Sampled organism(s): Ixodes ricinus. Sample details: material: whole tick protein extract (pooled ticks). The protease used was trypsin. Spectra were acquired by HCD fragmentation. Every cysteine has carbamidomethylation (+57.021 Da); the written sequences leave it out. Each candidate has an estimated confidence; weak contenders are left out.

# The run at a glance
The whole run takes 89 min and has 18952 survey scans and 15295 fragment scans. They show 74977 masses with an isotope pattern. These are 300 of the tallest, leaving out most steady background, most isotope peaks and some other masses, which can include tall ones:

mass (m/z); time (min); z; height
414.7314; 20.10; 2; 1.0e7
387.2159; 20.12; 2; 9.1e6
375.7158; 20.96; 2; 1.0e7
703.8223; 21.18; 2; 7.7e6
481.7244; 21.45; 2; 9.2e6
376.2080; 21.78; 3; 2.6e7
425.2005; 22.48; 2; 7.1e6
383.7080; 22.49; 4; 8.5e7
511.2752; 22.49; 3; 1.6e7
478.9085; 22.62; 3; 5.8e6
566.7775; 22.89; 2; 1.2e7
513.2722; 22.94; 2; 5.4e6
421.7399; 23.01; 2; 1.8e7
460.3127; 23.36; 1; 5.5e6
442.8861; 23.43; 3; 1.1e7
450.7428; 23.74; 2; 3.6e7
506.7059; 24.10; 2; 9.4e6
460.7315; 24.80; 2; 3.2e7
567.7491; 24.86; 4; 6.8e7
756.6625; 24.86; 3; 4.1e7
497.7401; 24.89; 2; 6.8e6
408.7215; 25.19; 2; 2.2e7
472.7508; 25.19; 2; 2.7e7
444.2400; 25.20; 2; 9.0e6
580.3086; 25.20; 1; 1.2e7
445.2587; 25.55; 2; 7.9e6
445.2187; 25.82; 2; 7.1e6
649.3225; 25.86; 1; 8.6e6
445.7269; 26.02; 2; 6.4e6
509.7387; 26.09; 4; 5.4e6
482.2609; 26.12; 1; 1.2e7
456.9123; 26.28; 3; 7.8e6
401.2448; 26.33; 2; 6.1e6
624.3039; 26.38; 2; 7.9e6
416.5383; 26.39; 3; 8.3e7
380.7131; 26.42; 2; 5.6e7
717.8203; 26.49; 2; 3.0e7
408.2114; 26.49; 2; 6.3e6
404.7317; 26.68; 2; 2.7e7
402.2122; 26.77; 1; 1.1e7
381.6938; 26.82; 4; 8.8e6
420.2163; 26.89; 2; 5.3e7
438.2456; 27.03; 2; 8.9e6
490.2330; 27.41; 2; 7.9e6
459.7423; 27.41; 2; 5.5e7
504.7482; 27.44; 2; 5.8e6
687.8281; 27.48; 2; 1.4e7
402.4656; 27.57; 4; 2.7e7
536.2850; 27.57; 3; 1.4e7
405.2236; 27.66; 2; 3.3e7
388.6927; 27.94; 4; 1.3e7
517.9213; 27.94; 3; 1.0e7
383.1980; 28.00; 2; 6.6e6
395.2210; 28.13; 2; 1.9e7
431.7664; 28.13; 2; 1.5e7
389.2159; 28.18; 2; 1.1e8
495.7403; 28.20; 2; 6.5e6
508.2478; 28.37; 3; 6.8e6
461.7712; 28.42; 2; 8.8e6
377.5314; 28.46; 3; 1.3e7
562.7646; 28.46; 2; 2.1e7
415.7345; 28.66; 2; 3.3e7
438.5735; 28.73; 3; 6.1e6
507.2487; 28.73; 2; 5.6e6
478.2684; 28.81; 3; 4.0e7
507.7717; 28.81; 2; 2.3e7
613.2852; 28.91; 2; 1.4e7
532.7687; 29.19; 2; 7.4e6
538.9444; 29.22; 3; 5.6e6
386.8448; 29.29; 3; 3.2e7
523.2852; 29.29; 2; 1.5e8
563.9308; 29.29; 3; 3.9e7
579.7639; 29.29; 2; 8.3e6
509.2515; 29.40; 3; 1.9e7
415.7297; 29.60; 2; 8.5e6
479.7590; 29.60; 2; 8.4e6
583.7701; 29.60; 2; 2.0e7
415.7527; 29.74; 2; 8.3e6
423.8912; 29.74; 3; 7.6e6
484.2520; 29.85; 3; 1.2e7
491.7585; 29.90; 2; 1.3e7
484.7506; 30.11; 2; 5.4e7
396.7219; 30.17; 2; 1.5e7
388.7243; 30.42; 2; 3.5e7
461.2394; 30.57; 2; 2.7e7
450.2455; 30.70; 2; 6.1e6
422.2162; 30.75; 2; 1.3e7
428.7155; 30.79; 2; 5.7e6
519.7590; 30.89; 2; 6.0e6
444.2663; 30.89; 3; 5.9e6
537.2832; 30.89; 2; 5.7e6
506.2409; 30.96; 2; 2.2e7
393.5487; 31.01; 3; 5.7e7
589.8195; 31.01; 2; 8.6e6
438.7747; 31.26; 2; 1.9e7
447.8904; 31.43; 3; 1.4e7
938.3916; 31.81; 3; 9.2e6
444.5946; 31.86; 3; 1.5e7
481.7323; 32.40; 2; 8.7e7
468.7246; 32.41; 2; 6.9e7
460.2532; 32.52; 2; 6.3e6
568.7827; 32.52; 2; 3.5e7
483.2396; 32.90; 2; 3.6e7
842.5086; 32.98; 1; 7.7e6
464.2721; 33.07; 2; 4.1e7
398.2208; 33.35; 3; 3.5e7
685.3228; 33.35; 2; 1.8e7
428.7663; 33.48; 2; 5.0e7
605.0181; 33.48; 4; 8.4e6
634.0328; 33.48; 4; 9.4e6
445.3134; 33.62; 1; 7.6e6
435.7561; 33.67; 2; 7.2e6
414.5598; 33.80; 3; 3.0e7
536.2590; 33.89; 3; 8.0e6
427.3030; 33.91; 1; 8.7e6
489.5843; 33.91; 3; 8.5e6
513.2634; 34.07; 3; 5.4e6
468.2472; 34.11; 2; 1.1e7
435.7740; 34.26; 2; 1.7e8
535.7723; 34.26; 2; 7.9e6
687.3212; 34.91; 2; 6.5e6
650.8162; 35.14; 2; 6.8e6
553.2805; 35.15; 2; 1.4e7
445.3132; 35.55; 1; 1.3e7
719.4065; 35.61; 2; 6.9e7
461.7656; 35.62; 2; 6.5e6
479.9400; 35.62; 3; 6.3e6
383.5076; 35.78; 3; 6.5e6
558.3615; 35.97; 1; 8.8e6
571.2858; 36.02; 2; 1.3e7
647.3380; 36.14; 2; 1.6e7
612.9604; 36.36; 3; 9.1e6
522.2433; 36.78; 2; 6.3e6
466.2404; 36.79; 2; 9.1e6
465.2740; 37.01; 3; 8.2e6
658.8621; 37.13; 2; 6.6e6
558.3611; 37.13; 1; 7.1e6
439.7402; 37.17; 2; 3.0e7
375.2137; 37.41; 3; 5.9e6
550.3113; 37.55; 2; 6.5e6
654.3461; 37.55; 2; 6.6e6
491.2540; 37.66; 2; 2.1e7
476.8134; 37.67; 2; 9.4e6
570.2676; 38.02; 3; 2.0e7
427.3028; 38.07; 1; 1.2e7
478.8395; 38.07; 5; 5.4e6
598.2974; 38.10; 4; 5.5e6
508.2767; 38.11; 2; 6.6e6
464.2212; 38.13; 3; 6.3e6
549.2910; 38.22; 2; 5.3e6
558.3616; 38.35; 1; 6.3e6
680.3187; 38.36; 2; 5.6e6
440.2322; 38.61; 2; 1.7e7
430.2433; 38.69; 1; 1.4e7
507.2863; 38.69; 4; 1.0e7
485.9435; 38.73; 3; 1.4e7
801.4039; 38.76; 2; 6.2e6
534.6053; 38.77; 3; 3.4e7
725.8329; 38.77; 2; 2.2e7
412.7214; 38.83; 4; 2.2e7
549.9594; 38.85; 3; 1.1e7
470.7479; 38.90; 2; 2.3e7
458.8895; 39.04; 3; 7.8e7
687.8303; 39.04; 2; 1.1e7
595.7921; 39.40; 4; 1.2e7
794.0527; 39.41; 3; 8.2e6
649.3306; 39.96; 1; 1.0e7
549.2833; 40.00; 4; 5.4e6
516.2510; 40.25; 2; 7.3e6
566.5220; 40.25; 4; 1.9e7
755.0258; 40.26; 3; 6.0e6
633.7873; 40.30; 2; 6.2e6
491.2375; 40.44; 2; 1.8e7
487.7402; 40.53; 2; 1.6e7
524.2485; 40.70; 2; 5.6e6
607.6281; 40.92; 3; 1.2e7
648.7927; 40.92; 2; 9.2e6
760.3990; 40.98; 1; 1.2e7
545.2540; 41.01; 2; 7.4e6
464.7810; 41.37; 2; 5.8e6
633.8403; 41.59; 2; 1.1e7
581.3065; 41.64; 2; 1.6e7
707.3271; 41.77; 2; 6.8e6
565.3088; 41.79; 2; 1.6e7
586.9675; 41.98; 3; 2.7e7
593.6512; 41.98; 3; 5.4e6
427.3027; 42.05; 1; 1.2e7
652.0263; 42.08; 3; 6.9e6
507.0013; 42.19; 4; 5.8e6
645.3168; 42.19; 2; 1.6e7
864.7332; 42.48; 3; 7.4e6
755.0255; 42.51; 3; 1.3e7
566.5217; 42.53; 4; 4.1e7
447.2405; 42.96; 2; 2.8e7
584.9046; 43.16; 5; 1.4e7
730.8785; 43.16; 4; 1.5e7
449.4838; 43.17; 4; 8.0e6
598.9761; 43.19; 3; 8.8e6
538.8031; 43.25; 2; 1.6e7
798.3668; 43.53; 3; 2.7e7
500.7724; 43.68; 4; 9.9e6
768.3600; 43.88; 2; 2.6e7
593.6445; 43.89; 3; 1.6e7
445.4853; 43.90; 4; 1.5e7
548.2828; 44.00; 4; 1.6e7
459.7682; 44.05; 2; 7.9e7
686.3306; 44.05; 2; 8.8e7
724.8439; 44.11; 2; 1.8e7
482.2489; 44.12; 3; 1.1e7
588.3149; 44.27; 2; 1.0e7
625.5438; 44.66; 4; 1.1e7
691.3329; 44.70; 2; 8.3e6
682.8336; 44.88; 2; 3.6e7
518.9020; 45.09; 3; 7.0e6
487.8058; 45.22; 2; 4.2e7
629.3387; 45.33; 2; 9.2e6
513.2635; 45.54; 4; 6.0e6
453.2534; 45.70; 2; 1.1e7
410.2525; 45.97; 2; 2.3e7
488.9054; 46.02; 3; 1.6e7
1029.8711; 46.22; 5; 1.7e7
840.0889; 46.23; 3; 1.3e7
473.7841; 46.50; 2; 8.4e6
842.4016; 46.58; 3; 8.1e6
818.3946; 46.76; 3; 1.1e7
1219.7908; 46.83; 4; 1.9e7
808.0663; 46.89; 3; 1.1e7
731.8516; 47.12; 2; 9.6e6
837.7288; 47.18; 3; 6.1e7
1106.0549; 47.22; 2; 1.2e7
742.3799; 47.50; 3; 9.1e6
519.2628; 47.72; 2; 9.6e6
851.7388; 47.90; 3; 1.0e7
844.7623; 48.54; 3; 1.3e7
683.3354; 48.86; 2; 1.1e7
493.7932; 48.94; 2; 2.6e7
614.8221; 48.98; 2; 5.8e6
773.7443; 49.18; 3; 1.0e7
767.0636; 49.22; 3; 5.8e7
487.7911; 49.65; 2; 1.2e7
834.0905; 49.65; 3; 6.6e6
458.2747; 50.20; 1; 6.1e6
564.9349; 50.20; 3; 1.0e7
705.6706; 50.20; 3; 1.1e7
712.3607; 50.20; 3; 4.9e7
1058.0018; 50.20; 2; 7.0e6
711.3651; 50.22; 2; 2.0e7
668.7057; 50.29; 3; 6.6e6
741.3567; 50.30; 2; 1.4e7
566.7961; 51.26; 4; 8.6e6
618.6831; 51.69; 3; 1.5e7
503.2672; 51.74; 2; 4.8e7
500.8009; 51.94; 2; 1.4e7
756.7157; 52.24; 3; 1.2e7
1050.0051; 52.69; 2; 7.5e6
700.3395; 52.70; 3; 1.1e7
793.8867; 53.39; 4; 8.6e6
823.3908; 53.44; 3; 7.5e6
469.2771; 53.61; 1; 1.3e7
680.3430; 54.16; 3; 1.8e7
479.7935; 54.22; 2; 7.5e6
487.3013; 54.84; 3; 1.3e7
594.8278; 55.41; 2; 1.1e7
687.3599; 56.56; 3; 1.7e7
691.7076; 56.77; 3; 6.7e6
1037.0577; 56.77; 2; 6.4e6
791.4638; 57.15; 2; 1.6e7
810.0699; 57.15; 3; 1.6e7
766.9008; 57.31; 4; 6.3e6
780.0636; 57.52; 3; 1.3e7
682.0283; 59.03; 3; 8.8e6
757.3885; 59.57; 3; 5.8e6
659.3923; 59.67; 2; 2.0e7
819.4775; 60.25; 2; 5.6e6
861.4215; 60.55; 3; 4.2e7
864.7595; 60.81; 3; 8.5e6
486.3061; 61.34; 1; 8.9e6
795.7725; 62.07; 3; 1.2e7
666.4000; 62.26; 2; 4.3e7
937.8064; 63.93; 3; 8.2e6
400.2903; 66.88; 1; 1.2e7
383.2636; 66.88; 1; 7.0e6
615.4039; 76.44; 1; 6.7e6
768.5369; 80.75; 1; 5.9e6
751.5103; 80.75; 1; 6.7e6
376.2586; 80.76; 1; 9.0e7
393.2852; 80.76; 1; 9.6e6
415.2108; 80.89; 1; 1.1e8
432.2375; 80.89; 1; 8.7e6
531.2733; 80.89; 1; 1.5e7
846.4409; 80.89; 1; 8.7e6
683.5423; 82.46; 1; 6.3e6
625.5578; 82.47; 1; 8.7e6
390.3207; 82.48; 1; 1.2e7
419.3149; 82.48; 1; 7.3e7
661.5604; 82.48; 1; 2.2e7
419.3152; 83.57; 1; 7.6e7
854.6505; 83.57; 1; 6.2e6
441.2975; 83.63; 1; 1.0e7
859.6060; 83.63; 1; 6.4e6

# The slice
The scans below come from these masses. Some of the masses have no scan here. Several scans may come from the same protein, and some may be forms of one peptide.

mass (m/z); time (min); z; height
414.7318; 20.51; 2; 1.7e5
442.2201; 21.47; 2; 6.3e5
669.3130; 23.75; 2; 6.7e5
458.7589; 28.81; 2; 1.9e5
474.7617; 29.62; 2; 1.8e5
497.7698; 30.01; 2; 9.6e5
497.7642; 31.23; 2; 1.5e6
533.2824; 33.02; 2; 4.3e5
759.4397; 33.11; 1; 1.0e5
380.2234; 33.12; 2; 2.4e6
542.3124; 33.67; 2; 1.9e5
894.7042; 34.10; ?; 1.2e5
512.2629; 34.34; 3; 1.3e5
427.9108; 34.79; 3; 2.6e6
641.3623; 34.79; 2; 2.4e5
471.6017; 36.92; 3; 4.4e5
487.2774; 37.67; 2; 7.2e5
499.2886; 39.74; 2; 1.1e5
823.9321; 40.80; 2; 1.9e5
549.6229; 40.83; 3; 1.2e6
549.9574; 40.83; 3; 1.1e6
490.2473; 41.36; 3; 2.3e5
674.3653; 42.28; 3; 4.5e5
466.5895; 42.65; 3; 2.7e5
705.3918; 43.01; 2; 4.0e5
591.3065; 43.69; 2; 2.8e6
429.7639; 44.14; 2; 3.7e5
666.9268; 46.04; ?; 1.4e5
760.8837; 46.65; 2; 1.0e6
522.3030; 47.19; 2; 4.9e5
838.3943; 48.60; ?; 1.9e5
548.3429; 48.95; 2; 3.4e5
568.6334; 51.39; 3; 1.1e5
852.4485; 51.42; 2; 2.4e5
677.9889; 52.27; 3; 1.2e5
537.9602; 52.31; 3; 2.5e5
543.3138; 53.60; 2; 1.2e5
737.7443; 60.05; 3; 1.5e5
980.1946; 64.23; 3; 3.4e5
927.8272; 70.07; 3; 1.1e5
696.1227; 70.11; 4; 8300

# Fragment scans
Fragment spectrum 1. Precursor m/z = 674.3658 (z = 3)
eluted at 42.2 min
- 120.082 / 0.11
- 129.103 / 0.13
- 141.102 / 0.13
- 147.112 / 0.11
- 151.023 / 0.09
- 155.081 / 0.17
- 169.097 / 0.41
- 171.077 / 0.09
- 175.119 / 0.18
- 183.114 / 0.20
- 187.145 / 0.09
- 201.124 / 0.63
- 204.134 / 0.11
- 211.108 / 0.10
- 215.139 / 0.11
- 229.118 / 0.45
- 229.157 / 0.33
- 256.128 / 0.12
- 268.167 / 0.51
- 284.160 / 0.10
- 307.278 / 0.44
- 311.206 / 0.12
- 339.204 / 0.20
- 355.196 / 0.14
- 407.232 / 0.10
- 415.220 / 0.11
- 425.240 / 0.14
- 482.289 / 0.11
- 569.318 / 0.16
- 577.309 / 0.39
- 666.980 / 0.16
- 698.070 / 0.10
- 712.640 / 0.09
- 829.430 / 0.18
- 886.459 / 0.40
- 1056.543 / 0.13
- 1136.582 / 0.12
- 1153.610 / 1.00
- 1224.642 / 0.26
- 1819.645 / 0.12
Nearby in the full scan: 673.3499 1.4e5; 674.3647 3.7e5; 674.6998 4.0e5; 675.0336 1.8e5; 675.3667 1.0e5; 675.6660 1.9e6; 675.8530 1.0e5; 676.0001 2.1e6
Fragment ions: y11 1153.610, a2 201.124, internal-PAV 268.167, b2 229.118, internal-PA 169.097, y8 886.459, y11^2+ 577.309, y12 1224.642, internal-PAVA 339.204, y7 829.430, y1 175.119, internal-PG 155.081, y5 569.318, b4-H2O 425.240, internal-SPAV 355.196, internal-PA-CO 141.102, y10 1056.543, internal-SPA 256.128, y11-NH3 1136.582, y7^2+ 415.220, internal-IT 215.139, y4 482.289, b2-H2O 211.108, internal-IT-CO 187.145
Putative peptide: EVITSPAVAPGIGPYSHAVR - good, 90%
Source protein: Putative translation initiation inhibitor (A0A090X7M9)

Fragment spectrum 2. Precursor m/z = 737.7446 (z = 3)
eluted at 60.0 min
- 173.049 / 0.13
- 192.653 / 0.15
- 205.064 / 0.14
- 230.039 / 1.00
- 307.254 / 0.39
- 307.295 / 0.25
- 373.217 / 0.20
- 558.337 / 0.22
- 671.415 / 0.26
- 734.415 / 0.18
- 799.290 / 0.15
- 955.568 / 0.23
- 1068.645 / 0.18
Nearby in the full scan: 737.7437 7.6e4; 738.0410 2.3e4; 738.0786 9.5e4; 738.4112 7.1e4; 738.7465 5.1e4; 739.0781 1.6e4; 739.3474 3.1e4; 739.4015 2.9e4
Fragment ions: y6 671.415, y9 955.568, y5 558.337, y3 373.217, y10 1068.645, y14^2+ 734.415
Putative peptide: IEM[Oxidation]GLLAADNVINAVLGKPTR - good, 90%
Source protein: Glyoxylate reductase/hydroxypyruvate reductase (A0A131Y2S5)

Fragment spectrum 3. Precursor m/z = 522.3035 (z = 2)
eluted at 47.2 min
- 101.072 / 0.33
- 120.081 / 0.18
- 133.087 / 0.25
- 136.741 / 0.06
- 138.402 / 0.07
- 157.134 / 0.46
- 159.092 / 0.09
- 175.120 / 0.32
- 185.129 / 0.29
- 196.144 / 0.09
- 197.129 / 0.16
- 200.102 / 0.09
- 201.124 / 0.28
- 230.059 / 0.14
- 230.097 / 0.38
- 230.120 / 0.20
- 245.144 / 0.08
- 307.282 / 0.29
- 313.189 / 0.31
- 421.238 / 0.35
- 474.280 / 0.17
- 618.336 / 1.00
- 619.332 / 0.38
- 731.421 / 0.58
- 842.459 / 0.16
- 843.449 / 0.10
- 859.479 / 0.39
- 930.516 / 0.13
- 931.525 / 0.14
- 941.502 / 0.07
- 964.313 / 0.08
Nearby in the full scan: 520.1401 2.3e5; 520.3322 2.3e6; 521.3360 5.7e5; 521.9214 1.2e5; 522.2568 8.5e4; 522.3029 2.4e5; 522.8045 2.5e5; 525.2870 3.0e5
Fragment ions: y5 618.336, y6 731.421, a2 157.134, y7 859.479, y7-H2O^2+ 421.238, immonium Q 101.072, y1 175.120, b3 313.189, b2 185.129, y3 474.280, y7-NH3 842.459, y8 iso1 931.525, y8 930.516, internal-AQ 200.102, immonium W 159.092
Putative peptide: LAQLGSWLR - firm, 99%
Source protein: Putative alpha-L-fucosidase (A0A6B0VBE3)

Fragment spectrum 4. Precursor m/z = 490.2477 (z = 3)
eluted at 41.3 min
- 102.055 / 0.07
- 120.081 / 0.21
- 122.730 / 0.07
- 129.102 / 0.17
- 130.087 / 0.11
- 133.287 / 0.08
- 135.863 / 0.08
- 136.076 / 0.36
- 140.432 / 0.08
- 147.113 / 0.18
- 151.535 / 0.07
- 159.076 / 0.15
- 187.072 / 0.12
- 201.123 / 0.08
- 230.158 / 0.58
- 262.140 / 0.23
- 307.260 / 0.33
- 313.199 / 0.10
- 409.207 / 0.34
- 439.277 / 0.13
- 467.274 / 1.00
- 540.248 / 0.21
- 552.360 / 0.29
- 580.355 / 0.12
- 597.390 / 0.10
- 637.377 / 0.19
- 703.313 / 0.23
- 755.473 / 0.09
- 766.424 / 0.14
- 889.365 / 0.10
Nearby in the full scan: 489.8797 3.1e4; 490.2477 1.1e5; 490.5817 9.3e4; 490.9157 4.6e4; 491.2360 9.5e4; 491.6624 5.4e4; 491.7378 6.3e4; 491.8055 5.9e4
Fragment ions: b5 467.274, immonium Y 136.076, y3 409.207, a6 552.360, y5 703.313, y2 262.140, y4 540.248, immonium F 120.081, b7 637.377, y1 147.113, y1-H2O 129.102, internal-GE-CO 159.076, b8 766.424, a5 439.277, b6 580.355, internal-GE 187.072, y1-NH3 130.087, b3 313.199, immonium E 102.055
Putative peptide: RVGPGLGEYMFDK - firm, 99%
Source protein: Ferritin (A0A0K8RA47)

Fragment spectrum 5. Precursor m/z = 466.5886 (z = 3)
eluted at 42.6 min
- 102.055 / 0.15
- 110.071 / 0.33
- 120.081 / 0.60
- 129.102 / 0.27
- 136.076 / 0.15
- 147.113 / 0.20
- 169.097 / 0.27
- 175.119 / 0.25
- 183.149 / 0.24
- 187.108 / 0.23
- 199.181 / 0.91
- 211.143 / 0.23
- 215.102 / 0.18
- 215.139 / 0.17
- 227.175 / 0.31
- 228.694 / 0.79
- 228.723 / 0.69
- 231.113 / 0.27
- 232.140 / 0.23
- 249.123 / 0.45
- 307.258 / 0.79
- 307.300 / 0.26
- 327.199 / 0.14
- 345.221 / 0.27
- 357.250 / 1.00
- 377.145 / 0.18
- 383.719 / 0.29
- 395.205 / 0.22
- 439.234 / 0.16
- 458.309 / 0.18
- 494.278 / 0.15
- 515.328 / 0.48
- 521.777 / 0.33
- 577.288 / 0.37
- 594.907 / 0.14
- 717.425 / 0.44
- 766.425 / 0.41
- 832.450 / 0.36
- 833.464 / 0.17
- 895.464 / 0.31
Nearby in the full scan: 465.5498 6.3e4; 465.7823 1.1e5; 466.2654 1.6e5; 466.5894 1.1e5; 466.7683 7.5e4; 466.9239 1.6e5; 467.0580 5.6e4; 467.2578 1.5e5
Fragment ions: a2 199.181, immonium F 120.081, y5 515.328, y8 766.425, y11-H2O^2+ 577.288, y10^2+ 521.777, immonium H 110.071, y9 895.464, b2 227.175, y8^2+ 383.719, y3 345.221, y1 175.119, y2 232.140, y4 458.309, y9-H2O^2+ 439.234, immonium E 102.055
Putative peptide: LLEFEGGHGIIGR - firm, 99%
Source protein: superoxide dismutase (A0A147BME9)

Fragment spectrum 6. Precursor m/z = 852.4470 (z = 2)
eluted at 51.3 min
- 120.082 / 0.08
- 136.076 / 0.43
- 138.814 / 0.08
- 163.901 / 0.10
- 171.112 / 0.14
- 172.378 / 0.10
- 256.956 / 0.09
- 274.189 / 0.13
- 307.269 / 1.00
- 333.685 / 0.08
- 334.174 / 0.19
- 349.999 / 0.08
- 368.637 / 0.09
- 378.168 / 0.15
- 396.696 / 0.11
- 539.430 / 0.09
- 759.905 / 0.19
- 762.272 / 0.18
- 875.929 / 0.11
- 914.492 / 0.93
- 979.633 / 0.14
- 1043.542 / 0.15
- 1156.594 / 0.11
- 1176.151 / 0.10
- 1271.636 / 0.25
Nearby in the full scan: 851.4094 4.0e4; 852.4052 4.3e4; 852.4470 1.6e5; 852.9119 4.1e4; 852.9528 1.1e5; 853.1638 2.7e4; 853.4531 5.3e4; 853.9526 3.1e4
Fragment ions: y8 914.492, immonium Y 136.076, y11 1271.636, b3 334.174, internal-YVD 378.168, y9 1043.542, b2 171.112, y2 274.189
Putative peptide: AVYVDLEPTVVDEVR - good, 90%
Source protein: Tubulin alpha chain (A0A6B0VBQ7)

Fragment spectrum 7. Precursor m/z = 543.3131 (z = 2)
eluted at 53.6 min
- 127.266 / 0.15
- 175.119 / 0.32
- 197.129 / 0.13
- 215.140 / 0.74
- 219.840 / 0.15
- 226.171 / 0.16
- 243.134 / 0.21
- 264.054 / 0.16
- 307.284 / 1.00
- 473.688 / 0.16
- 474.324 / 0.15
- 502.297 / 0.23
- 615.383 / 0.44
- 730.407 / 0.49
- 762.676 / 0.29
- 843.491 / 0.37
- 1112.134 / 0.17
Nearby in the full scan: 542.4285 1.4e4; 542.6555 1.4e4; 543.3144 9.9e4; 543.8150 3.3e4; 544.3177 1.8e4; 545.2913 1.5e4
Fragment ions: a2 215.140, y5 615.383, y7 843.491, y1 175.119, y4 502.297, b2 243.134
Putative peptide: EIVEIVLDR - good, 85%
Source protein: Tubulin alpha chain (A0A6B0VBQ7)

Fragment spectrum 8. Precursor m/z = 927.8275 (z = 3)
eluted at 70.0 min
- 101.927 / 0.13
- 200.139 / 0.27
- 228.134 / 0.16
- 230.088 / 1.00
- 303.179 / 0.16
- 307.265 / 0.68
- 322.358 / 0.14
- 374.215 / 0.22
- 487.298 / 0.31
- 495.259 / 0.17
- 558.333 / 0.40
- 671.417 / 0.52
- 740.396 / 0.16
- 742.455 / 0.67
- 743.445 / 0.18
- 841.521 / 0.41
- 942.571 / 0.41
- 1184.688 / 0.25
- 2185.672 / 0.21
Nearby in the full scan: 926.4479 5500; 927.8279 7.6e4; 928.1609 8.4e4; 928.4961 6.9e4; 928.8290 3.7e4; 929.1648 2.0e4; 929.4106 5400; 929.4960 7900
Fragment ions: y8 742.455, y7 671.417, y10 942.571, y9 841.521, y6 558.333, y5 487.298, a2 200.139, y12 1184.688, y4 374.215, y3 303.179, b7 740.396, b2 228.134
Putative peptide: NIPVTNTPDVSSDSVAELTVALALAAGR - good, 90%
Source protein: Glyoxylate reductase/hydroxypyruvate reductase (A0A131Y2S5)

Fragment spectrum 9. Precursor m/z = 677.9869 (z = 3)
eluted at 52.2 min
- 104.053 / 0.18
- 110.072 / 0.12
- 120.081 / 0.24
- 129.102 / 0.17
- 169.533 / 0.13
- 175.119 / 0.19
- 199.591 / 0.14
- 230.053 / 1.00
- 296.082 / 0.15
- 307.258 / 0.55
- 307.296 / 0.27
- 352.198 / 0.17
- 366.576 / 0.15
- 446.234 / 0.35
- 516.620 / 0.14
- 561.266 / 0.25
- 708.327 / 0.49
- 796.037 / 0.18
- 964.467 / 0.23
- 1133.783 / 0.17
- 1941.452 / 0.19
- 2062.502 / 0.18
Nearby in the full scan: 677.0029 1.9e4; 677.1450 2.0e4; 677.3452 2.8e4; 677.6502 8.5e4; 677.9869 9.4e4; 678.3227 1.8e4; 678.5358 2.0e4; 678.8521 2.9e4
Fragment ions: y6 708.327, y4 446.234, y5 561.266, immonium F 120.081, b9 964.467, y1 175.119, immonium M 104.053, b3 352.198, immonium H 110.072
Putative peptide: TLHLPSGEEMDIFDAAER as its M+1 isotope - good, 90%
Source protein: Cytoplasmic aconitate hydratase (B9UNL8)

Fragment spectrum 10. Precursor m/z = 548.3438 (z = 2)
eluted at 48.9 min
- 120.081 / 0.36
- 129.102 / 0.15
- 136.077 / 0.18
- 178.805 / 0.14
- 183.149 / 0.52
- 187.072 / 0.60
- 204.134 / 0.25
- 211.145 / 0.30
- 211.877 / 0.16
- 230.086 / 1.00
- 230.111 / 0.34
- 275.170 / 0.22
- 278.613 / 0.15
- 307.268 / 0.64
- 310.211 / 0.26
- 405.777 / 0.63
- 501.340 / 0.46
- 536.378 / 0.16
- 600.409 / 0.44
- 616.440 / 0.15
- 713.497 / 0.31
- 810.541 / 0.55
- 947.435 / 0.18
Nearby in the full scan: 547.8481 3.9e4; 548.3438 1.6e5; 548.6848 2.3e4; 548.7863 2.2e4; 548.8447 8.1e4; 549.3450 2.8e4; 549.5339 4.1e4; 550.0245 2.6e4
Fragment ions: y8^2+ 405.777, b2 187.072, y8 810.541, internal-PL-CO 183.149, y5 501.340, y6 600.409, y7 713.497, internal-PL 211.145, internal-VPL 310.211, y2 204.134, y3 275.170, internal-PLVIL 536.378, y1-H2O 129.102
Putative peptide: EGVPLVILAGK - firm, 99%
Source protein: Cytoplasmic aconitate hydratase (B9UNL8)

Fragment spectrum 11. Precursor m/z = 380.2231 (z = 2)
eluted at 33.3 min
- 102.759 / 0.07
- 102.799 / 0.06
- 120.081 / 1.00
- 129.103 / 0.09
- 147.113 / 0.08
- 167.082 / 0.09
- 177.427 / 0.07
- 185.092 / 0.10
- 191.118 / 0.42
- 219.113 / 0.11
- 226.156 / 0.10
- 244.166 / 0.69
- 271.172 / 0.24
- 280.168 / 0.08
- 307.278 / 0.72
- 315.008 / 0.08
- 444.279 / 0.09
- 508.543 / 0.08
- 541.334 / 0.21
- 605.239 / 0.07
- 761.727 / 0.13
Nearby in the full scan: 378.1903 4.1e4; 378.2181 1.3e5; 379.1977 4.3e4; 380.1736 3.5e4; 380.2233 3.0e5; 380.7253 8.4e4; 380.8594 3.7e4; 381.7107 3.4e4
Fragment ions: immonium F 120.081, y2 244.166, a2 191.118, y5^2+ 271.172, y5 541.334, b2 219.113, y2-H2O 226.156, internal-PS 185.092, y4 444.279, y1-H2O 129.103, internal-PS-H2O 167.082, y1 147.113
Putative peptide: FAPSIPK - good, 95%
Source protein: Malate dehydrogenase (A0A131XZW1)

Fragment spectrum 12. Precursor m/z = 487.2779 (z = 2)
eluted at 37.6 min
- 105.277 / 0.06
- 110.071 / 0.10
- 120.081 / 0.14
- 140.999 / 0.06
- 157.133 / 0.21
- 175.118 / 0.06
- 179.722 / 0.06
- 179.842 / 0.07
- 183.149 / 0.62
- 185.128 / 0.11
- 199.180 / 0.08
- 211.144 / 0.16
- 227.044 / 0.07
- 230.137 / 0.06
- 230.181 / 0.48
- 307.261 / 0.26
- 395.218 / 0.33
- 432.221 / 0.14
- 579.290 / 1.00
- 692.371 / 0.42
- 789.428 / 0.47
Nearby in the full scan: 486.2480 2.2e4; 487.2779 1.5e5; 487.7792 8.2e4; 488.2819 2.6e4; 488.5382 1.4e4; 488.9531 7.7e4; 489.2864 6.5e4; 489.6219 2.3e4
Fragment ions: y4 579.290, internal-PI-CO 183.149, y6 789.428, y5 692.371, y6^2+ 395.218, a2 157.133, internal-PI 211.144, immonium F 120.081, y3 432.221, b2 185.128, y1 175.118
Putative peptide: IAPIFQER - firm, 99%
Source protein: Putative alpha-L-fucosidase (A0A6B0VBE3)

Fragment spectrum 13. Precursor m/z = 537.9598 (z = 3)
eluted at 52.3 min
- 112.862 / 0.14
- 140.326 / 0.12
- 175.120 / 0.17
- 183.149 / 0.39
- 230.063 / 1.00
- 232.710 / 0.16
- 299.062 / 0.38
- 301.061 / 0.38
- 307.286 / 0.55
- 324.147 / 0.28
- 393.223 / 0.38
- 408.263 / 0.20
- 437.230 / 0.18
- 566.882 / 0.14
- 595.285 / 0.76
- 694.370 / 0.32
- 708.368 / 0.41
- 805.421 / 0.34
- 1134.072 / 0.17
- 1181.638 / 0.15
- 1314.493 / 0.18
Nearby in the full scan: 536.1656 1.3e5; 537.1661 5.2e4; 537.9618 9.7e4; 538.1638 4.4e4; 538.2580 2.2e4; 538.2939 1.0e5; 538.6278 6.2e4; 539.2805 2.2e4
Fragment ions: y5 595.285, y6 708.368, y3 393.223, y7 805.421, b6 694.370, b2 324.147, b3 437.230, y1 175.120
Putative peptide: WHIVTGLPISDFAR - firm, 99%
Source protein: Malate dehydrogenase (A0A131XZW1)

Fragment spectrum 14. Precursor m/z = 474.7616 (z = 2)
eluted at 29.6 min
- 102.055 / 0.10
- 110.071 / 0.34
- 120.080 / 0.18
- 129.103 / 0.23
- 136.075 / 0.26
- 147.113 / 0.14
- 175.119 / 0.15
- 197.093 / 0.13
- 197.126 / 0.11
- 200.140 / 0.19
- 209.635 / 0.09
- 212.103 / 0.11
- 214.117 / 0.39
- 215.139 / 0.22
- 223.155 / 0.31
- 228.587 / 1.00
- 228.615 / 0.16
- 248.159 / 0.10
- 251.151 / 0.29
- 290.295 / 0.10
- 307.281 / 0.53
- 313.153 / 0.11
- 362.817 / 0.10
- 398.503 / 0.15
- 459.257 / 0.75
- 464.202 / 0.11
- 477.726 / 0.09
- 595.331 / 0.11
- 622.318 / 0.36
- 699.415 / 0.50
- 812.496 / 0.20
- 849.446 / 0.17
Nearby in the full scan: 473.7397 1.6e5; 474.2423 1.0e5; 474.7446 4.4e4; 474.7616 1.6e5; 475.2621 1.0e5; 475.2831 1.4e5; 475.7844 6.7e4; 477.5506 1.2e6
Fragment ions: y4 459.257, b2 214.117, y5 622.318, immonium Y 136.075, y1-H2O 129.103, y7 849.446, y1 147.113, b2-NH3 197.093, internal-PNT 313.153, y2 248.159
Putative peptide: VNIYPNTK - good, 95%
Source protein: Putative transforming growth factor-beta-induced protein ig-h3-like isoform x2 (A0A6B0VAT7)

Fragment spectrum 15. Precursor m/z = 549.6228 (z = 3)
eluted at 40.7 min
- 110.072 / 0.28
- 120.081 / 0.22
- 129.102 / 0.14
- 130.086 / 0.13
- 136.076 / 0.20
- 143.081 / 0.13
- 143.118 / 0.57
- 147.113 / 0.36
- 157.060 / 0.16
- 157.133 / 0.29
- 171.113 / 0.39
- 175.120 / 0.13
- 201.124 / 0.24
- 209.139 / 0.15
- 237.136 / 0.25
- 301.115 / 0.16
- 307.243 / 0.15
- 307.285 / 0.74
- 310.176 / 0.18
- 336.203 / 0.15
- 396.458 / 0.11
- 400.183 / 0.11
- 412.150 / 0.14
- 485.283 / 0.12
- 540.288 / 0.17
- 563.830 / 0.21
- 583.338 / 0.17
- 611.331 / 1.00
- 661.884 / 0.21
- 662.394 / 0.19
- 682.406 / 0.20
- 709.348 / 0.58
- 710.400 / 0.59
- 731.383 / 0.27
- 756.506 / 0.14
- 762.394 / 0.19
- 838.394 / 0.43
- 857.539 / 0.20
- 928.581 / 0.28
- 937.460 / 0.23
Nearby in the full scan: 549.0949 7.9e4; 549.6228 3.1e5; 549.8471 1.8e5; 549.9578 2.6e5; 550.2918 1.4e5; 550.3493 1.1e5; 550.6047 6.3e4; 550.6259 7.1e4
Fragment ions: b6 611.331, b7 710.400, y6 709.348, internal-AV-CO 143.118, y7 838.394, internal-AV 171.113, y1 147.113, immonium H 110.072, b2 237.136, y8 937.460, immonium F 120.081, a7 682.406, immonium Y 136.076, y2 310.176, a6 583.338, b5 540.288, internal-GQD 301.115, a2 209.139, b3 336.203, y1-H2O 129.102, y1-NH3 130.086, internal-GQDV 400.183
Putative peptide: HVVFGAVVEGQDVYK - firm, 99%
Source protein: Peptidyl-prolyl cis-trans isomerase (ppiA, A0A0K8R8H4)

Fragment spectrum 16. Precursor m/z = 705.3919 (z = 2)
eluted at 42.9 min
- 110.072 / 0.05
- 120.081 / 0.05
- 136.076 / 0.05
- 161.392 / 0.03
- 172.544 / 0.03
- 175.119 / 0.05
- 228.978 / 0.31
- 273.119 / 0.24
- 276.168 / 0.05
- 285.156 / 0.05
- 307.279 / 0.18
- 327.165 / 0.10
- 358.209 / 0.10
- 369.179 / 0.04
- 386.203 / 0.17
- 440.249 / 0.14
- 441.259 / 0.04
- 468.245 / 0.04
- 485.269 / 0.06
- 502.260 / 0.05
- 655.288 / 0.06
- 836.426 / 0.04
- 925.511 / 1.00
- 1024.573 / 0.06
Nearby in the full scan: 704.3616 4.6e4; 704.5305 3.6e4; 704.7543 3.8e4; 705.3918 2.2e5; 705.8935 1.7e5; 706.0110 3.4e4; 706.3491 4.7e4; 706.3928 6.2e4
Fragment ions: y9 925.511, b3 273.119, b4 386.203, a4 358.209, b5 485.269, y10 1024.573, y4 502.260, internal-GNL 285.156, y1 175.119, y2 276.168, b5-NH3 468.245, b4-NH3 369.179
Putative peptide: TGNLVPGGIVPETR - good, 90%
Source protein: Putative translation initiation inhibitor (A0A090X7M9)

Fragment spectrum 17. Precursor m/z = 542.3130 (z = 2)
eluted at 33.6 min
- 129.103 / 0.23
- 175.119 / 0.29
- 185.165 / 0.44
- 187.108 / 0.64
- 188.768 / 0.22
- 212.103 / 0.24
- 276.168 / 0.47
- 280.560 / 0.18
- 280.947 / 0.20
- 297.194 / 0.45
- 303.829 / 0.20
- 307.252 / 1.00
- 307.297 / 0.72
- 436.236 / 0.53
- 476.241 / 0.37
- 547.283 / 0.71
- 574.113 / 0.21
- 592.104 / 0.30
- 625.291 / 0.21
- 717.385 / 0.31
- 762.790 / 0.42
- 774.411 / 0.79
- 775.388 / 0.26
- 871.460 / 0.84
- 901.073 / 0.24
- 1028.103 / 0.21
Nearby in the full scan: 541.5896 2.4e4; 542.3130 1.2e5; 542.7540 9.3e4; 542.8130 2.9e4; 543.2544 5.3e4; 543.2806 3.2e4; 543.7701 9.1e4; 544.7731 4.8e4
Fragment ions: y9 871.460, y8 774.411, y5 547.283, y9^2+ 436.236, y2 276.168, a2 185.165, y4 476.241, y7 717.385, y1 175.119, internal-PGG 212.103
Putative peptide: LVPGGIAAETR - firm, 99%
Source protein: Putative translation initiation inhibitor (A0A0K8RQ87)

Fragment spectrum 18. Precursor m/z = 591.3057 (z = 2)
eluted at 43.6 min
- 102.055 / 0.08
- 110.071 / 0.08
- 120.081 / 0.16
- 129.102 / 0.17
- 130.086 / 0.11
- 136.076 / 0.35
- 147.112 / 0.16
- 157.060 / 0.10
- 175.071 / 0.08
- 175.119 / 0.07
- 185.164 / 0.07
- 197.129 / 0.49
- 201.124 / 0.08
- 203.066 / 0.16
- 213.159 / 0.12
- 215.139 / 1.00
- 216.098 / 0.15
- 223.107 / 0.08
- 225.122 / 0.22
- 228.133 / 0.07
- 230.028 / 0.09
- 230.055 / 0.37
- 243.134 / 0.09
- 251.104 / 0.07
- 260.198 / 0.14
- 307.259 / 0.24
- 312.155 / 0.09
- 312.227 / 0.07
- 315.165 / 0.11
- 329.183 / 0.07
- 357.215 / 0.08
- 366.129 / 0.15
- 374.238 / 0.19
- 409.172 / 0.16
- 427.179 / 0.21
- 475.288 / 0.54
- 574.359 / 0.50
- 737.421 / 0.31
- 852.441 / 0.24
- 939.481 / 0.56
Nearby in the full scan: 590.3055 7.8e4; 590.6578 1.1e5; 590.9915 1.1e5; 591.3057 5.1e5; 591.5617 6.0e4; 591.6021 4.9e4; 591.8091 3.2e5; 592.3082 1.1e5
Fragment ions: a2 215.139, y8 939.481, y4 475.288, y5 574.359, immonium Y 136.076, y6 737.421, y7 852.441, b2-H2O 225.122, b4-H2O 427.179, y3 374.238, y1-H2O 129.102, y1 147.112, internal-SD 203.066, internal-SDY 366.129, internal-TN 216.098, y2 260.198, internal-VTN 315.165, y1-NH3 130.086, b3-H2O 312.155, b2 243.134, internal-LS 201.124, a1 102.055, y3-NH3 357.215, internal-SD-CO 175.071, internal-NL 228.133, internal-TNL 329.183
Putative peptide: ELSDYVTNLK - firm, 99%
Source protein: Ferritin (A0A0K8RA47)

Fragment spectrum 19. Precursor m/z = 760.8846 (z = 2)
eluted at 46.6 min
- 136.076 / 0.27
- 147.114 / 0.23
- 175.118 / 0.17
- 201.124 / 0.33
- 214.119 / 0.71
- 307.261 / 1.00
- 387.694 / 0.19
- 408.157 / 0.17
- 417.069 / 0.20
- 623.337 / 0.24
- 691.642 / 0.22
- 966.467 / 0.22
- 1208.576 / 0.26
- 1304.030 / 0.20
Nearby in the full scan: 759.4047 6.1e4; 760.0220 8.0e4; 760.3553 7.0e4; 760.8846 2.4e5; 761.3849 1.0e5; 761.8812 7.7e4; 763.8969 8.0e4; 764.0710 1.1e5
Fragment ions: b3 214.119, immonium Y 136.076, y10 1208.576, y5 623.337, y1 147.114, y8 966.467
Putative peptide: GGVVNQDDLYEALK - good, 90%
Source protein: Glyoxylate reductase/hydroxypyruvate reductase (A0A131Y2S5)

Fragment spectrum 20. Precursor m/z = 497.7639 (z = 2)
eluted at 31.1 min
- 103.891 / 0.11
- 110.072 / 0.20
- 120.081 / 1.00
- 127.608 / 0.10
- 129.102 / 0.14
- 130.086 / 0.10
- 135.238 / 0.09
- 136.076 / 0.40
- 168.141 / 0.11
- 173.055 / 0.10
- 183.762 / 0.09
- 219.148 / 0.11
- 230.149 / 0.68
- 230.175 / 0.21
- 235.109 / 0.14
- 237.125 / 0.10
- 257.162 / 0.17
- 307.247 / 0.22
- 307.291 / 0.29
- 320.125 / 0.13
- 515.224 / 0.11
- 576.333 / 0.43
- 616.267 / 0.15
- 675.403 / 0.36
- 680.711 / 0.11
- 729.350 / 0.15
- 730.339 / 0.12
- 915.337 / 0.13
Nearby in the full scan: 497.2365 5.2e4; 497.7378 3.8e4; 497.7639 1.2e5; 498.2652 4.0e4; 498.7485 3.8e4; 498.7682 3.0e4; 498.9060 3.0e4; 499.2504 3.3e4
Fragment ions: immonium F 120.081, y5 576.333, y6 675.403, y2-H2O 257.162, y1-H2O 129.102, b3 320.125, b2 173.055, y1-NH3 130.086
Putative peptide: GDFVTTVQK - fair, 75%
Source protein: Malate dehydrogenase (A0A131XZW1), if the peptide is right

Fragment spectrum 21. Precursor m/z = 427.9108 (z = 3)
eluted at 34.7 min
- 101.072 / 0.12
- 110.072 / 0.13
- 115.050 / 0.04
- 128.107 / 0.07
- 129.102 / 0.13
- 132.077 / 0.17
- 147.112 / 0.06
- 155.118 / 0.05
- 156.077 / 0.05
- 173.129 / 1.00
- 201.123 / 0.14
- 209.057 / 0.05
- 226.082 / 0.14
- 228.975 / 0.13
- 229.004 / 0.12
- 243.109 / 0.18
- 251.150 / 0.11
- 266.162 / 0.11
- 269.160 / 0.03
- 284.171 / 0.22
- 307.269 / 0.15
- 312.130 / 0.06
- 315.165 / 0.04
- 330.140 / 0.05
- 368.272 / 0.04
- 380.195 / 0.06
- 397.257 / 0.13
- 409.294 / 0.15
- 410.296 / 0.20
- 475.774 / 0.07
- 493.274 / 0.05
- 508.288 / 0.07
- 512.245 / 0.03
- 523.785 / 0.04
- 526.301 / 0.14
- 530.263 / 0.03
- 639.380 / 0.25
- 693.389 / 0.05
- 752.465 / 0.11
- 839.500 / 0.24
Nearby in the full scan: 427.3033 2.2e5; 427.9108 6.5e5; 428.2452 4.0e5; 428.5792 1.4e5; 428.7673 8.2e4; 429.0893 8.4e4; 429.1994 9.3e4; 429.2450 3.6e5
Fragment ions: a2 173.129, y5 639.380, y7 839.500, y2 284.171, internal-NQ 243.109, b2 201.123, y4 526.301, y1-H2O 129.102, y3 397.257, immonium H 110.072, immonium Q 101.072, y2-H2O 266.162, y6 752.465, internal-LH 251.150, y8-NH3^2+ 475.774, y4-H2O 508.288, internal-NQS-H2O 312.130, internal-ELH 380.195, y1 147.112, internal-NQS 330.140, internal-LELH 493.274, b3 315.165, b5-H2O 512.245, b5 530.263
Putative peptide: TVNQSLLELHK - firm, 99%
Source protein: Ferritin (A0A0K8RA47)

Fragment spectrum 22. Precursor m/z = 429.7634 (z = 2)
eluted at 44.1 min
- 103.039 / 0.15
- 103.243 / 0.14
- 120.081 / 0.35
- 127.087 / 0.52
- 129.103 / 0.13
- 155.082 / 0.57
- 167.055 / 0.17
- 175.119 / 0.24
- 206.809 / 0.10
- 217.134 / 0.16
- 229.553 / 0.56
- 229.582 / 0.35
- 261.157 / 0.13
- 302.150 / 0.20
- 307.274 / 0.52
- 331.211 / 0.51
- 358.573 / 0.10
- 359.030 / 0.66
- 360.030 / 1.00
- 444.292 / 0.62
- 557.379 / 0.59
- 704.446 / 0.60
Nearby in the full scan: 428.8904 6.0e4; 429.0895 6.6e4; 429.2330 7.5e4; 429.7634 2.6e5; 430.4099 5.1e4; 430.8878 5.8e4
Fragment ions: y4 444.292, y6 704.446, y5 557.379, b2 155.082, a2 127.087, y3 331.211, immonium F 120.081, y1 175.119, b3 302.150
Putative peptide: GPFLLGVR - firm, 99%
Source protein: Cytoplasmic aconitate hydratase (B9UNL8)

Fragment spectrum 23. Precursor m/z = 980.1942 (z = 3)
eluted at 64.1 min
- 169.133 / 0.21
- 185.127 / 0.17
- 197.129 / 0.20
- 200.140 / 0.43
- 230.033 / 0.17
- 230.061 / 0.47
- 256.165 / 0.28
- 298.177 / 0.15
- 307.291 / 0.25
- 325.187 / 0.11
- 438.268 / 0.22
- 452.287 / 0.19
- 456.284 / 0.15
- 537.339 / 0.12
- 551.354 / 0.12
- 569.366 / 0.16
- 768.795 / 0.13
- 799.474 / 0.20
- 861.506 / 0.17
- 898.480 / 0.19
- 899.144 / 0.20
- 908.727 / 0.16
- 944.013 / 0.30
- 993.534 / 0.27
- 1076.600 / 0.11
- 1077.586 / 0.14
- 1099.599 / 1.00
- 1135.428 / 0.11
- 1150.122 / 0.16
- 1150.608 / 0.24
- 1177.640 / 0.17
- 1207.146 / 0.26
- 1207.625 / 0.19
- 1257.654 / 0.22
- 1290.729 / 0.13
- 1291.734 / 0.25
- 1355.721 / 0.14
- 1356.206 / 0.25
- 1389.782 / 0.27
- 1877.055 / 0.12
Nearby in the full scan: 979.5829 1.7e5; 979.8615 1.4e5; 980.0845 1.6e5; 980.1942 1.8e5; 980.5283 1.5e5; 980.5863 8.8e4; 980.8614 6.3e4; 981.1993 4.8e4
Fragment ions: y22^2+ 1099.599, a2 200.140, y19^2+ 944.013, internal-ALA 256.165, y20^2+ 993.534, y24^2+ 1207.146, y25^2+ 1257.654, y16^2+ 799.474, y23^2+ 1150.122, internal-PVT 298.177, y27^2+ 1355.721, b3 325.187
Putative peptide: NIPVTNTPDVSSDSVAELTVALALAAGRR as its M+1 isotope - good, 90%
Source protein: Glyoxylate reductase/hydroxypyruvate reductase (A0A131Y2S5)

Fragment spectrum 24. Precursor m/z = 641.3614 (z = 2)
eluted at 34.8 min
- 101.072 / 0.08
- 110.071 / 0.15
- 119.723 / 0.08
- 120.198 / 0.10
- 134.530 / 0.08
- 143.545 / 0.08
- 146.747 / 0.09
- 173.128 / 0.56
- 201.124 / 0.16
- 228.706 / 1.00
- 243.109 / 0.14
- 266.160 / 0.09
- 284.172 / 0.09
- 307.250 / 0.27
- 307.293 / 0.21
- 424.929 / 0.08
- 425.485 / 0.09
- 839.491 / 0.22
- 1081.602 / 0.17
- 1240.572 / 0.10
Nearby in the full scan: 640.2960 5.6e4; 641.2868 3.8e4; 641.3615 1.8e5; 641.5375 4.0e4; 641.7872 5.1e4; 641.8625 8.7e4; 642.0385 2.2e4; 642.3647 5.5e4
The same neutral mass as scan 21, at another charge and at about the same time. Shared peaks include that scan's b2, y2 and y7.
Fragment ions: a2 173.128, y7 839.491, y9 1081.602, b2 201.124, immonium H 110.071, y2 284.172, y2-H2O 266.160, immonium Q 101.072
Putative peptide: TVNQSLLELHK - good, 90%
Source protein: Ferritin (A0A0K8RA47)

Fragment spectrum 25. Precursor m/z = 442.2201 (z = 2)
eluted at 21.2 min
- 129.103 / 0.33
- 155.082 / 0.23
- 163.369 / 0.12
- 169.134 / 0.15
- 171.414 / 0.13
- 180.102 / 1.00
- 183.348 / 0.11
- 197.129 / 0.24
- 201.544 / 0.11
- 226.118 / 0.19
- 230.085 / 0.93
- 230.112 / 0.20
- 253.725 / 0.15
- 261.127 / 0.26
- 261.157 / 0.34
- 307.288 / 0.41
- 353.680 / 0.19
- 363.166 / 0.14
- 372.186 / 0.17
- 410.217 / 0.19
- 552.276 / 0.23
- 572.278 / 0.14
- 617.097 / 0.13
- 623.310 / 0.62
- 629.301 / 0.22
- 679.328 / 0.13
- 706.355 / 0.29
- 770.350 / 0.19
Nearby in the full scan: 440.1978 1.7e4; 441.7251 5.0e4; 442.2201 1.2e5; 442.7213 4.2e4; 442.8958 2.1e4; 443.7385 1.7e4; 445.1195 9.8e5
Fragment ions: y5 623.310, y2 261.157, y1-H2O 129.103, y6-CH4SO 706.355, b2 261.127, b2-CH4SO 197.129, y4 552.276, y6 770.350, y3-NH3 372.186, internal-AYQ 363.166
Putative peptide: LM[Oxidation]AYQNK - good, 85%
Source protein: Ferritin (A0A0K8RA47)

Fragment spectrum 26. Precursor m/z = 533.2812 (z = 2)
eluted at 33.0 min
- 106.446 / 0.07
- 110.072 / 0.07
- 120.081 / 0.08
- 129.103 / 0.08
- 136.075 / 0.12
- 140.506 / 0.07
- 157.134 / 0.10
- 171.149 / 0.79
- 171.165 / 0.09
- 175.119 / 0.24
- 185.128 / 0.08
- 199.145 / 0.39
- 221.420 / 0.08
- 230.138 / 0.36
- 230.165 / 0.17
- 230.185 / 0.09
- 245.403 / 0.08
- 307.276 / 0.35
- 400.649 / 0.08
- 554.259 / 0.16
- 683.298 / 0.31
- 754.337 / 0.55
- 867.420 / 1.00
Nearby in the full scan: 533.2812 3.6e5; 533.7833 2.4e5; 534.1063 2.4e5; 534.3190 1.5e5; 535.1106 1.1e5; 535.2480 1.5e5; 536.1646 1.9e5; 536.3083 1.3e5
Fragment ions: y7 867.420, a2 171.149, y6 754.337, b2 199.145, y5 683.298, y1 175.119, y4 554.259, immonium Y 136.075, internal-LA-CO 157.134, internal-LA 185.128
Putative peptide: VVLAESYER - firm, 99%
Source protein: Cytoplasmic aconitate hydratase (B9UNL8)

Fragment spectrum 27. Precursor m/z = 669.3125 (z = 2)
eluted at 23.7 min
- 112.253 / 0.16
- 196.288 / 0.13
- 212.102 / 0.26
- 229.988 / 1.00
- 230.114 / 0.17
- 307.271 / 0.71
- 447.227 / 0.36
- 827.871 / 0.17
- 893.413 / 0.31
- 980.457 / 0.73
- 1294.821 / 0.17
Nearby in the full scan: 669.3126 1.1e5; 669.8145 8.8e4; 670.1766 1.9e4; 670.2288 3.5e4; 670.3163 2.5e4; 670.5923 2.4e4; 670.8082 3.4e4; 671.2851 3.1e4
Fragment ions: y9 980.457, y4 447.227, y8 893.413, b3-H2O 212.102, b3 230.114
Putative peptide: GATQSGQNFGNTR - good, 90%
Source protein: Calponin (A0A0K8R7A2)

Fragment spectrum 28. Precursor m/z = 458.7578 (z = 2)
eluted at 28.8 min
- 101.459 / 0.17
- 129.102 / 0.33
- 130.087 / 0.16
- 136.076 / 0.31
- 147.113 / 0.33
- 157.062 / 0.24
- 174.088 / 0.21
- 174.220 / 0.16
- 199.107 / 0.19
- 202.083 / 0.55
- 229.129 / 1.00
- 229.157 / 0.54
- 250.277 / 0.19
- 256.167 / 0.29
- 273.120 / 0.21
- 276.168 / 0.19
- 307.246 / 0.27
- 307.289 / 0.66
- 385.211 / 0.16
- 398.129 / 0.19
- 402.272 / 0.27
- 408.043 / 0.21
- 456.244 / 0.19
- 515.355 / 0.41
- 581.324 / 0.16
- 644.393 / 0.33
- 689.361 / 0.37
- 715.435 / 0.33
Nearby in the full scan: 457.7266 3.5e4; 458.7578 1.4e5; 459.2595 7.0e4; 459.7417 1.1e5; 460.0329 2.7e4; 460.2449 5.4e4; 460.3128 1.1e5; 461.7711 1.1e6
Fragment ions: b2 202.083, y5 515.355, y1 147.113, y6 644.393, y1-H2O 129.102, y7 715.435, internal-IAA 256.167, y4 402.272, b3 273.120, a2 174.088, internal-AEIA 385.211, y1-NH3 130.087
Putative peptide: SNAEIAAIK - firm, 99%
Source protein: Annexin (A0A131Y406)

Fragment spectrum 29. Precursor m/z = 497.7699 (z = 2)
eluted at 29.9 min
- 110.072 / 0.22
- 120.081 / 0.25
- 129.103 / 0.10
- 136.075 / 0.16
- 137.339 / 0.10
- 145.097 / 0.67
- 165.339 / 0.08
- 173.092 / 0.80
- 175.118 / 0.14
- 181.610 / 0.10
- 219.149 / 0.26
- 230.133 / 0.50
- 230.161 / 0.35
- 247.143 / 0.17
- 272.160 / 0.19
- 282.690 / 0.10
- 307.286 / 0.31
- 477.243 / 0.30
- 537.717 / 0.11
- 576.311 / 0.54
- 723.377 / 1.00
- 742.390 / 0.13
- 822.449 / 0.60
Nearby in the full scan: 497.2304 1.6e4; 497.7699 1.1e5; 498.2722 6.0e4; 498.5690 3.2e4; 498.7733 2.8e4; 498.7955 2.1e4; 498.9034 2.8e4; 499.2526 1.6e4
Fragment ions: y6 723.377, b2 173.092, a2 145.097, y7 822.449, y5 576.311, y4 477.243, internal-VF-CO 219.149, immonium F 120.081, b3 272.160, internal-VF 247.143, y1 175.118
Putative peptide: TAVFVNTSR - firm, 99%
Source protein: Glyoxylate reductase/hydroxypyruvate reductase (A0A131Y2S5)

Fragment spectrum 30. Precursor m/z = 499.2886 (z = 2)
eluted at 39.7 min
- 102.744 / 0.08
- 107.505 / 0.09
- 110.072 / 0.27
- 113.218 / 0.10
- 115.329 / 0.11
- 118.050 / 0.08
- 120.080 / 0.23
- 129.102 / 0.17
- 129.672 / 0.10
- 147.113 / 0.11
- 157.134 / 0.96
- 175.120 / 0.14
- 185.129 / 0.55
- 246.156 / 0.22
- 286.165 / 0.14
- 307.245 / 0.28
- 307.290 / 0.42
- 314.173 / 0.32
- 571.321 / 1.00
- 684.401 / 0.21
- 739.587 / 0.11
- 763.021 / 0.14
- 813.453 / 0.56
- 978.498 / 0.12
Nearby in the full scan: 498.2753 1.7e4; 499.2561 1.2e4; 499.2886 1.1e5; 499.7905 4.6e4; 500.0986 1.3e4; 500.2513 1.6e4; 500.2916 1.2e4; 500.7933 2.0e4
Fragment ions: y5 571.321, a2 157.134, y7 813.453, b2 185.129, b3 314.173, y2 246.156, y6 684.401, y1 175.120, y5^2+ 286.165
Putative peptide: AIELPVEAR - good, 90%
Source protein: Putative heat shock protein 105 kDa (V5IFH4)

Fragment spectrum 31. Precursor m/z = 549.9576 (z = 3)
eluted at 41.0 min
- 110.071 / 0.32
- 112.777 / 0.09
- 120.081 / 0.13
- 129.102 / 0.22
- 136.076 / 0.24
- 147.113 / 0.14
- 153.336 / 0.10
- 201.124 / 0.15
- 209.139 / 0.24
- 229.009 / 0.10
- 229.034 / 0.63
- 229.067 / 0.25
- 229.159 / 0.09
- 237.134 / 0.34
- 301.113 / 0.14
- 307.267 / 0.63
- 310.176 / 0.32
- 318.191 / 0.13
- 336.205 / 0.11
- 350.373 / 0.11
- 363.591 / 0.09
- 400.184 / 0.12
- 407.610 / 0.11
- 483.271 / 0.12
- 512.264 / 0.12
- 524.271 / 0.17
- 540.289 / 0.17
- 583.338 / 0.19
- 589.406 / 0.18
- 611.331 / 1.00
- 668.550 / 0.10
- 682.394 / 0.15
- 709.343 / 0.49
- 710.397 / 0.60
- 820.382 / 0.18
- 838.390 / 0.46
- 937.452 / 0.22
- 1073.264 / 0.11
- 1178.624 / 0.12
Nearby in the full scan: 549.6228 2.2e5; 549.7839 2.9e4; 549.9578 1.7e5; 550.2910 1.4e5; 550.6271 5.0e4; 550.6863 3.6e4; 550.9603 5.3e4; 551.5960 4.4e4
Fragment ions: b6 611.331, b7 710.397, y6 709.343, y7 838.390, b2 237.134, y2 310.176, immonium H 110.071, a2 209.139, immonium Y 136.076, y8 937.452, y1-H2O 129.102, a6 583.338, y7-H2O 820.382, y4 524.271, b5 540.289, internal-GQD 301.113, y1 147.113, immonium F 120.081, b3-H2O 318.191, b4 483.271, internal-GQDV 400.184, b3 336.205
Putative peptide: HVVFGAVVEGQDVYK as its M+1 isotope - firm, 99%
Source protein: Peptidyl-prolyl cis-trans isomerase (ppiA, A0A0K8R8H4)

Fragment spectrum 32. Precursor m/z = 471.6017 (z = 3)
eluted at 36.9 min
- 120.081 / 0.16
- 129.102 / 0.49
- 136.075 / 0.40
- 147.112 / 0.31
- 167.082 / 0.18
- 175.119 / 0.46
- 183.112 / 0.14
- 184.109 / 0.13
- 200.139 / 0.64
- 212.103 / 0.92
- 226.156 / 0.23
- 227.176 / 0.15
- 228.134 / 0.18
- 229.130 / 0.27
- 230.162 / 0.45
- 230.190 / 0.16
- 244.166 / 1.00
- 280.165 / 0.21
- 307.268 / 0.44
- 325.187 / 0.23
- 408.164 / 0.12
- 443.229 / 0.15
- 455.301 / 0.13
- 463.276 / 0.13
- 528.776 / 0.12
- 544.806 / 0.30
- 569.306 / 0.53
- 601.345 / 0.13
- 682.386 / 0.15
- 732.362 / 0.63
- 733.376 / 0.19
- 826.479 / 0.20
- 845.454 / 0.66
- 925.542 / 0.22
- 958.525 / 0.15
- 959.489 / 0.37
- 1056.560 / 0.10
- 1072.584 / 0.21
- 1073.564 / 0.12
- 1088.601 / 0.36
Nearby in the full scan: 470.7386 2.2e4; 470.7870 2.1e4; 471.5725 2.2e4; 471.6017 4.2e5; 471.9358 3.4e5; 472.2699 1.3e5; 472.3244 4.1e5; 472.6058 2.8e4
Fragment ions: y2 244.166, b2 212.103, internal-NI-CO 200.139, b5-H2O 569.306, y1-H2O 129.102, immonium Y 136.075, y9 1088.601, y1 147.112, y9^2+ 544.806, b3 325.187, y2-H2O 226.156, y8 925.542, y7 826.479, internal-NI 228.134, y8^2+ 463.276, a2 184.109, y10^2+ 601.345, b9^2+ 528.776, b9 1056.560
Putative peptide: PNIYVTRPDIPK - firm, 99%
Source protein: Glyoxylate reductase/hydroxypyruvate reductase (A0A131Y2S5)

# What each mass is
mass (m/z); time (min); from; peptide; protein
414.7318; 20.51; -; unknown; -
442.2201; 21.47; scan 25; LM[Oxidation]AYQNK; Ferritin (A0A0K8RA47)
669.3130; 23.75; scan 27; GATQSGQNFGNTR; Calponin (A0A0K8R7A2)
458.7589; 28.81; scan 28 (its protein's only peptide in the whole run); SNAEIAAIK; Annexin (A0A131Y406) (rests on one peptide)
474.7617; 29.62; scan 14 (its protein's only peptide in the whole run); VNIYPNTK; Putative transforming growth factor-beta-induced protein ig-h3-like isoform x2 (A0A6B0VAT7) (rests on one peptide)
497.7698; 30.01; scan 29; TAVFVNTSR; Glyoxylate reductase/hydroxypyruvate reductase (A0A131Y2S5)
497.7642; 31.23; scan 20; GDFVTTVQK (uncertain); Malate dehydrogenase (A0A131XZW1), if the peptide is right
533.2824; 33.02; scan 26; VVLAESYER; Cytoplasmic aconitate hydratase (B9UNL8)
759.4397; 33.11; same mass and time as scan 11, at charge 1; FAPSIPK; Malate dehydrogenase (A0A131XZW1)
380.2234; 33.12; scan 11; FAPSIPK; Malate dehydrogenase (A0A131XZW1)
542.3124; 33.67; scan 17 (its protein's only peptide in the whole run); LVPGGIAAETR; Putative translation initiation inhibitor (A0A0K8RQ87) (rests on one peptide)
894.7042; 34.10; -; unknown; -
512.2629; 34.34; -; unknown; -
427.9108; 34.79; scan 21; TVNQSLLELHK; Ferritin (A0A0K8RA47)
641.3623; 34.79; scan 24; TVNQSLLELHK; Ferritin (A0A0K8RA47)
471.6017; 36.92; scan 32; PNIYVTRPDIPK; Glyoxylate reductase/hydroxypyruvate reductase (A0A131Y2S5)
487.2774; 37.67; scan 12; IAPIFQER; Putative alpha-L-fucosidase (A0A6B0VBE3)
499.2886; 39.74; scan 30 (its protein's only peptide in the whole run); AIELPVEAR; Putative heat shock protein 105 kDa (V5IFH4) (rests on one peptide)
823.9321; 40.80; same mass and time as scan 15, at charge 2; HVVFGAVVEGQDVYK; ppiA
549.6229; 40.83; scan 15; HVVFGAVVEGQDVYK; ppiA
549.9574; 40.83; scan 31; HVVFGAVVEGQDVYK as its M+1 isotope; ppiA
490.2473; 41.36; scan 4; RVGPGLGEYMFDK; Ferritin (A0A0K8RA47)
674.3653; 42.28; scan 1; EVITSPAVAPGIGPYSHAVR; Putative translation initiation inhibitor (A0A090X7M9)
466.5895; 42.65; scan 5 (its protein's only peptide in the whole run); LLEFEGGHGIIGR; superoxide dismutase (A0A147BME9) (rests on one peptide)
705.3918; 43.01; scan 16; TGNLVPGGIVPETR; Putative translation initiation inhibitor (A0A090X7M9)
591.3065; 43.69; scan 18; ELSDYVTNLK; Ferritin (A0A0K8RA47)
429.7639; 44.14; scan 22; GPFLLGVR; Cytoplasmic aconitate hydratase (B9UNL8)
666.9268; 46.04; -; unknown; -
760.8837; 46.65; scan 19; GGVVNQDDLYEALK; Glyoxylate reductase/hydroxypyruvate reductase (A0A131Y2S5)
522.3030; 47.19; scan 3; LAQLGSWLR; Putative alpha-L-fucosidase (A0A6B0VBE3)
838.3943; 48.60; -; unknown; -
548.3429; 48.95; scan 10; EGVPLVILAGK; Cytoplasmic aconitate hydratase (B9UNL8)
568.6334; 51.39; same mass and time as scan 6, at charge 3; AVYVDLEPTVVDEVR; Tubulin alpha chain (A0A6B0VBQ7)
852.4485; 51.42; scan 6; AVYVDLEPTVVDEVR; Tubulin alpha chain (A0A6B0VBQ7)
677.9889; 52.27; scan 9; TLHLPSGEEMDIFDAAER as its M+1 isotope; Cytoplasmic aconitate hydratase (B9UNL8)
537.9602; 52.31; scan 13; WHIVTGLPISDFAR; Malate dehydrogenase (A0A131XZW1)
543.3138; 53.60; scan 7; EIVEIVLDR; Tubulin alpha chain (A0A6B0VBQ7)
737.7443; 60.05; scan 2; IEM[Oxidation]GLLAADNVINAVLGKPTR; Glyoxylate reductase/hydroxypyruvate reductase (A0A131Y2S5)
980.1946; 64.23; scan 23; NIPVTNTPDVSSDSVAELTVALALAAGRR as its M+1 isotope; Glyoxylate reductase/hydroxypyruvate reductase (A0A131Y2S5)
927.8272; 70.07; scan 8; NIPVTNTPDVSSDSVAELTVALALAAGR; Glyoxylate reductase/hydroxypyruvate reductase (A0A131Y2S5)
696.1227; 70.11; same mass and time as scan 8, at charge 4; NIPVTNTPDVSSDSVAELTVALALAAGR; Glyoxylate reductase/hydroxypyruvate reductase (A0A131Y2S5)

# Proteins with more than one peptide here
- Scans 1 and 16: 2 peptides of Putative translation initiation inhibitor (A0A090X7M9). These scans cover residues 23-42 and 59-72 of its 152 residues.
- Scans 2, 8, 19, 23, 29 and 32: 6 peptides of Glyoxylate reductase/hydroxypyruvate reductase (A0A131Y2S5). These scans cover residues 4-15, 92-120, 233-255 and 299-319 of its 325 residues.
- Scans 3 and 12: 2 peptides of Putative alpha-L-fucosidase (A0A6B0VBE3). These scans cover residues 336-352 of its 465 residues.
- Scans 4, 18, 21, 24 and 25: 4 peptides of Ferritin (A0A0K8RA47). These scans cover residues 67-73, 107-117 and 145-167 of its 172 residues.
- Scans 6 and 7: 2 peptides of Tubulin alpha chain (A0A6B0VBQ7). These scans cover residues 65-79 and 113-121 of its 447 residues.
- Scans 9, 10, 22 and 26: 4 peptides of Cytoplasmic aconitate hydratase (B9UNL8). These scans cover residues 743-760, 764-774 and 788-804 of its 890 residues.
- Scans 11 and 13: 2 peptides of Malate dehydrogenase (A0A131XZW1). These scans cover residues 144-150 and 298-311 of its 334 residues. Scan 20 may belong here too.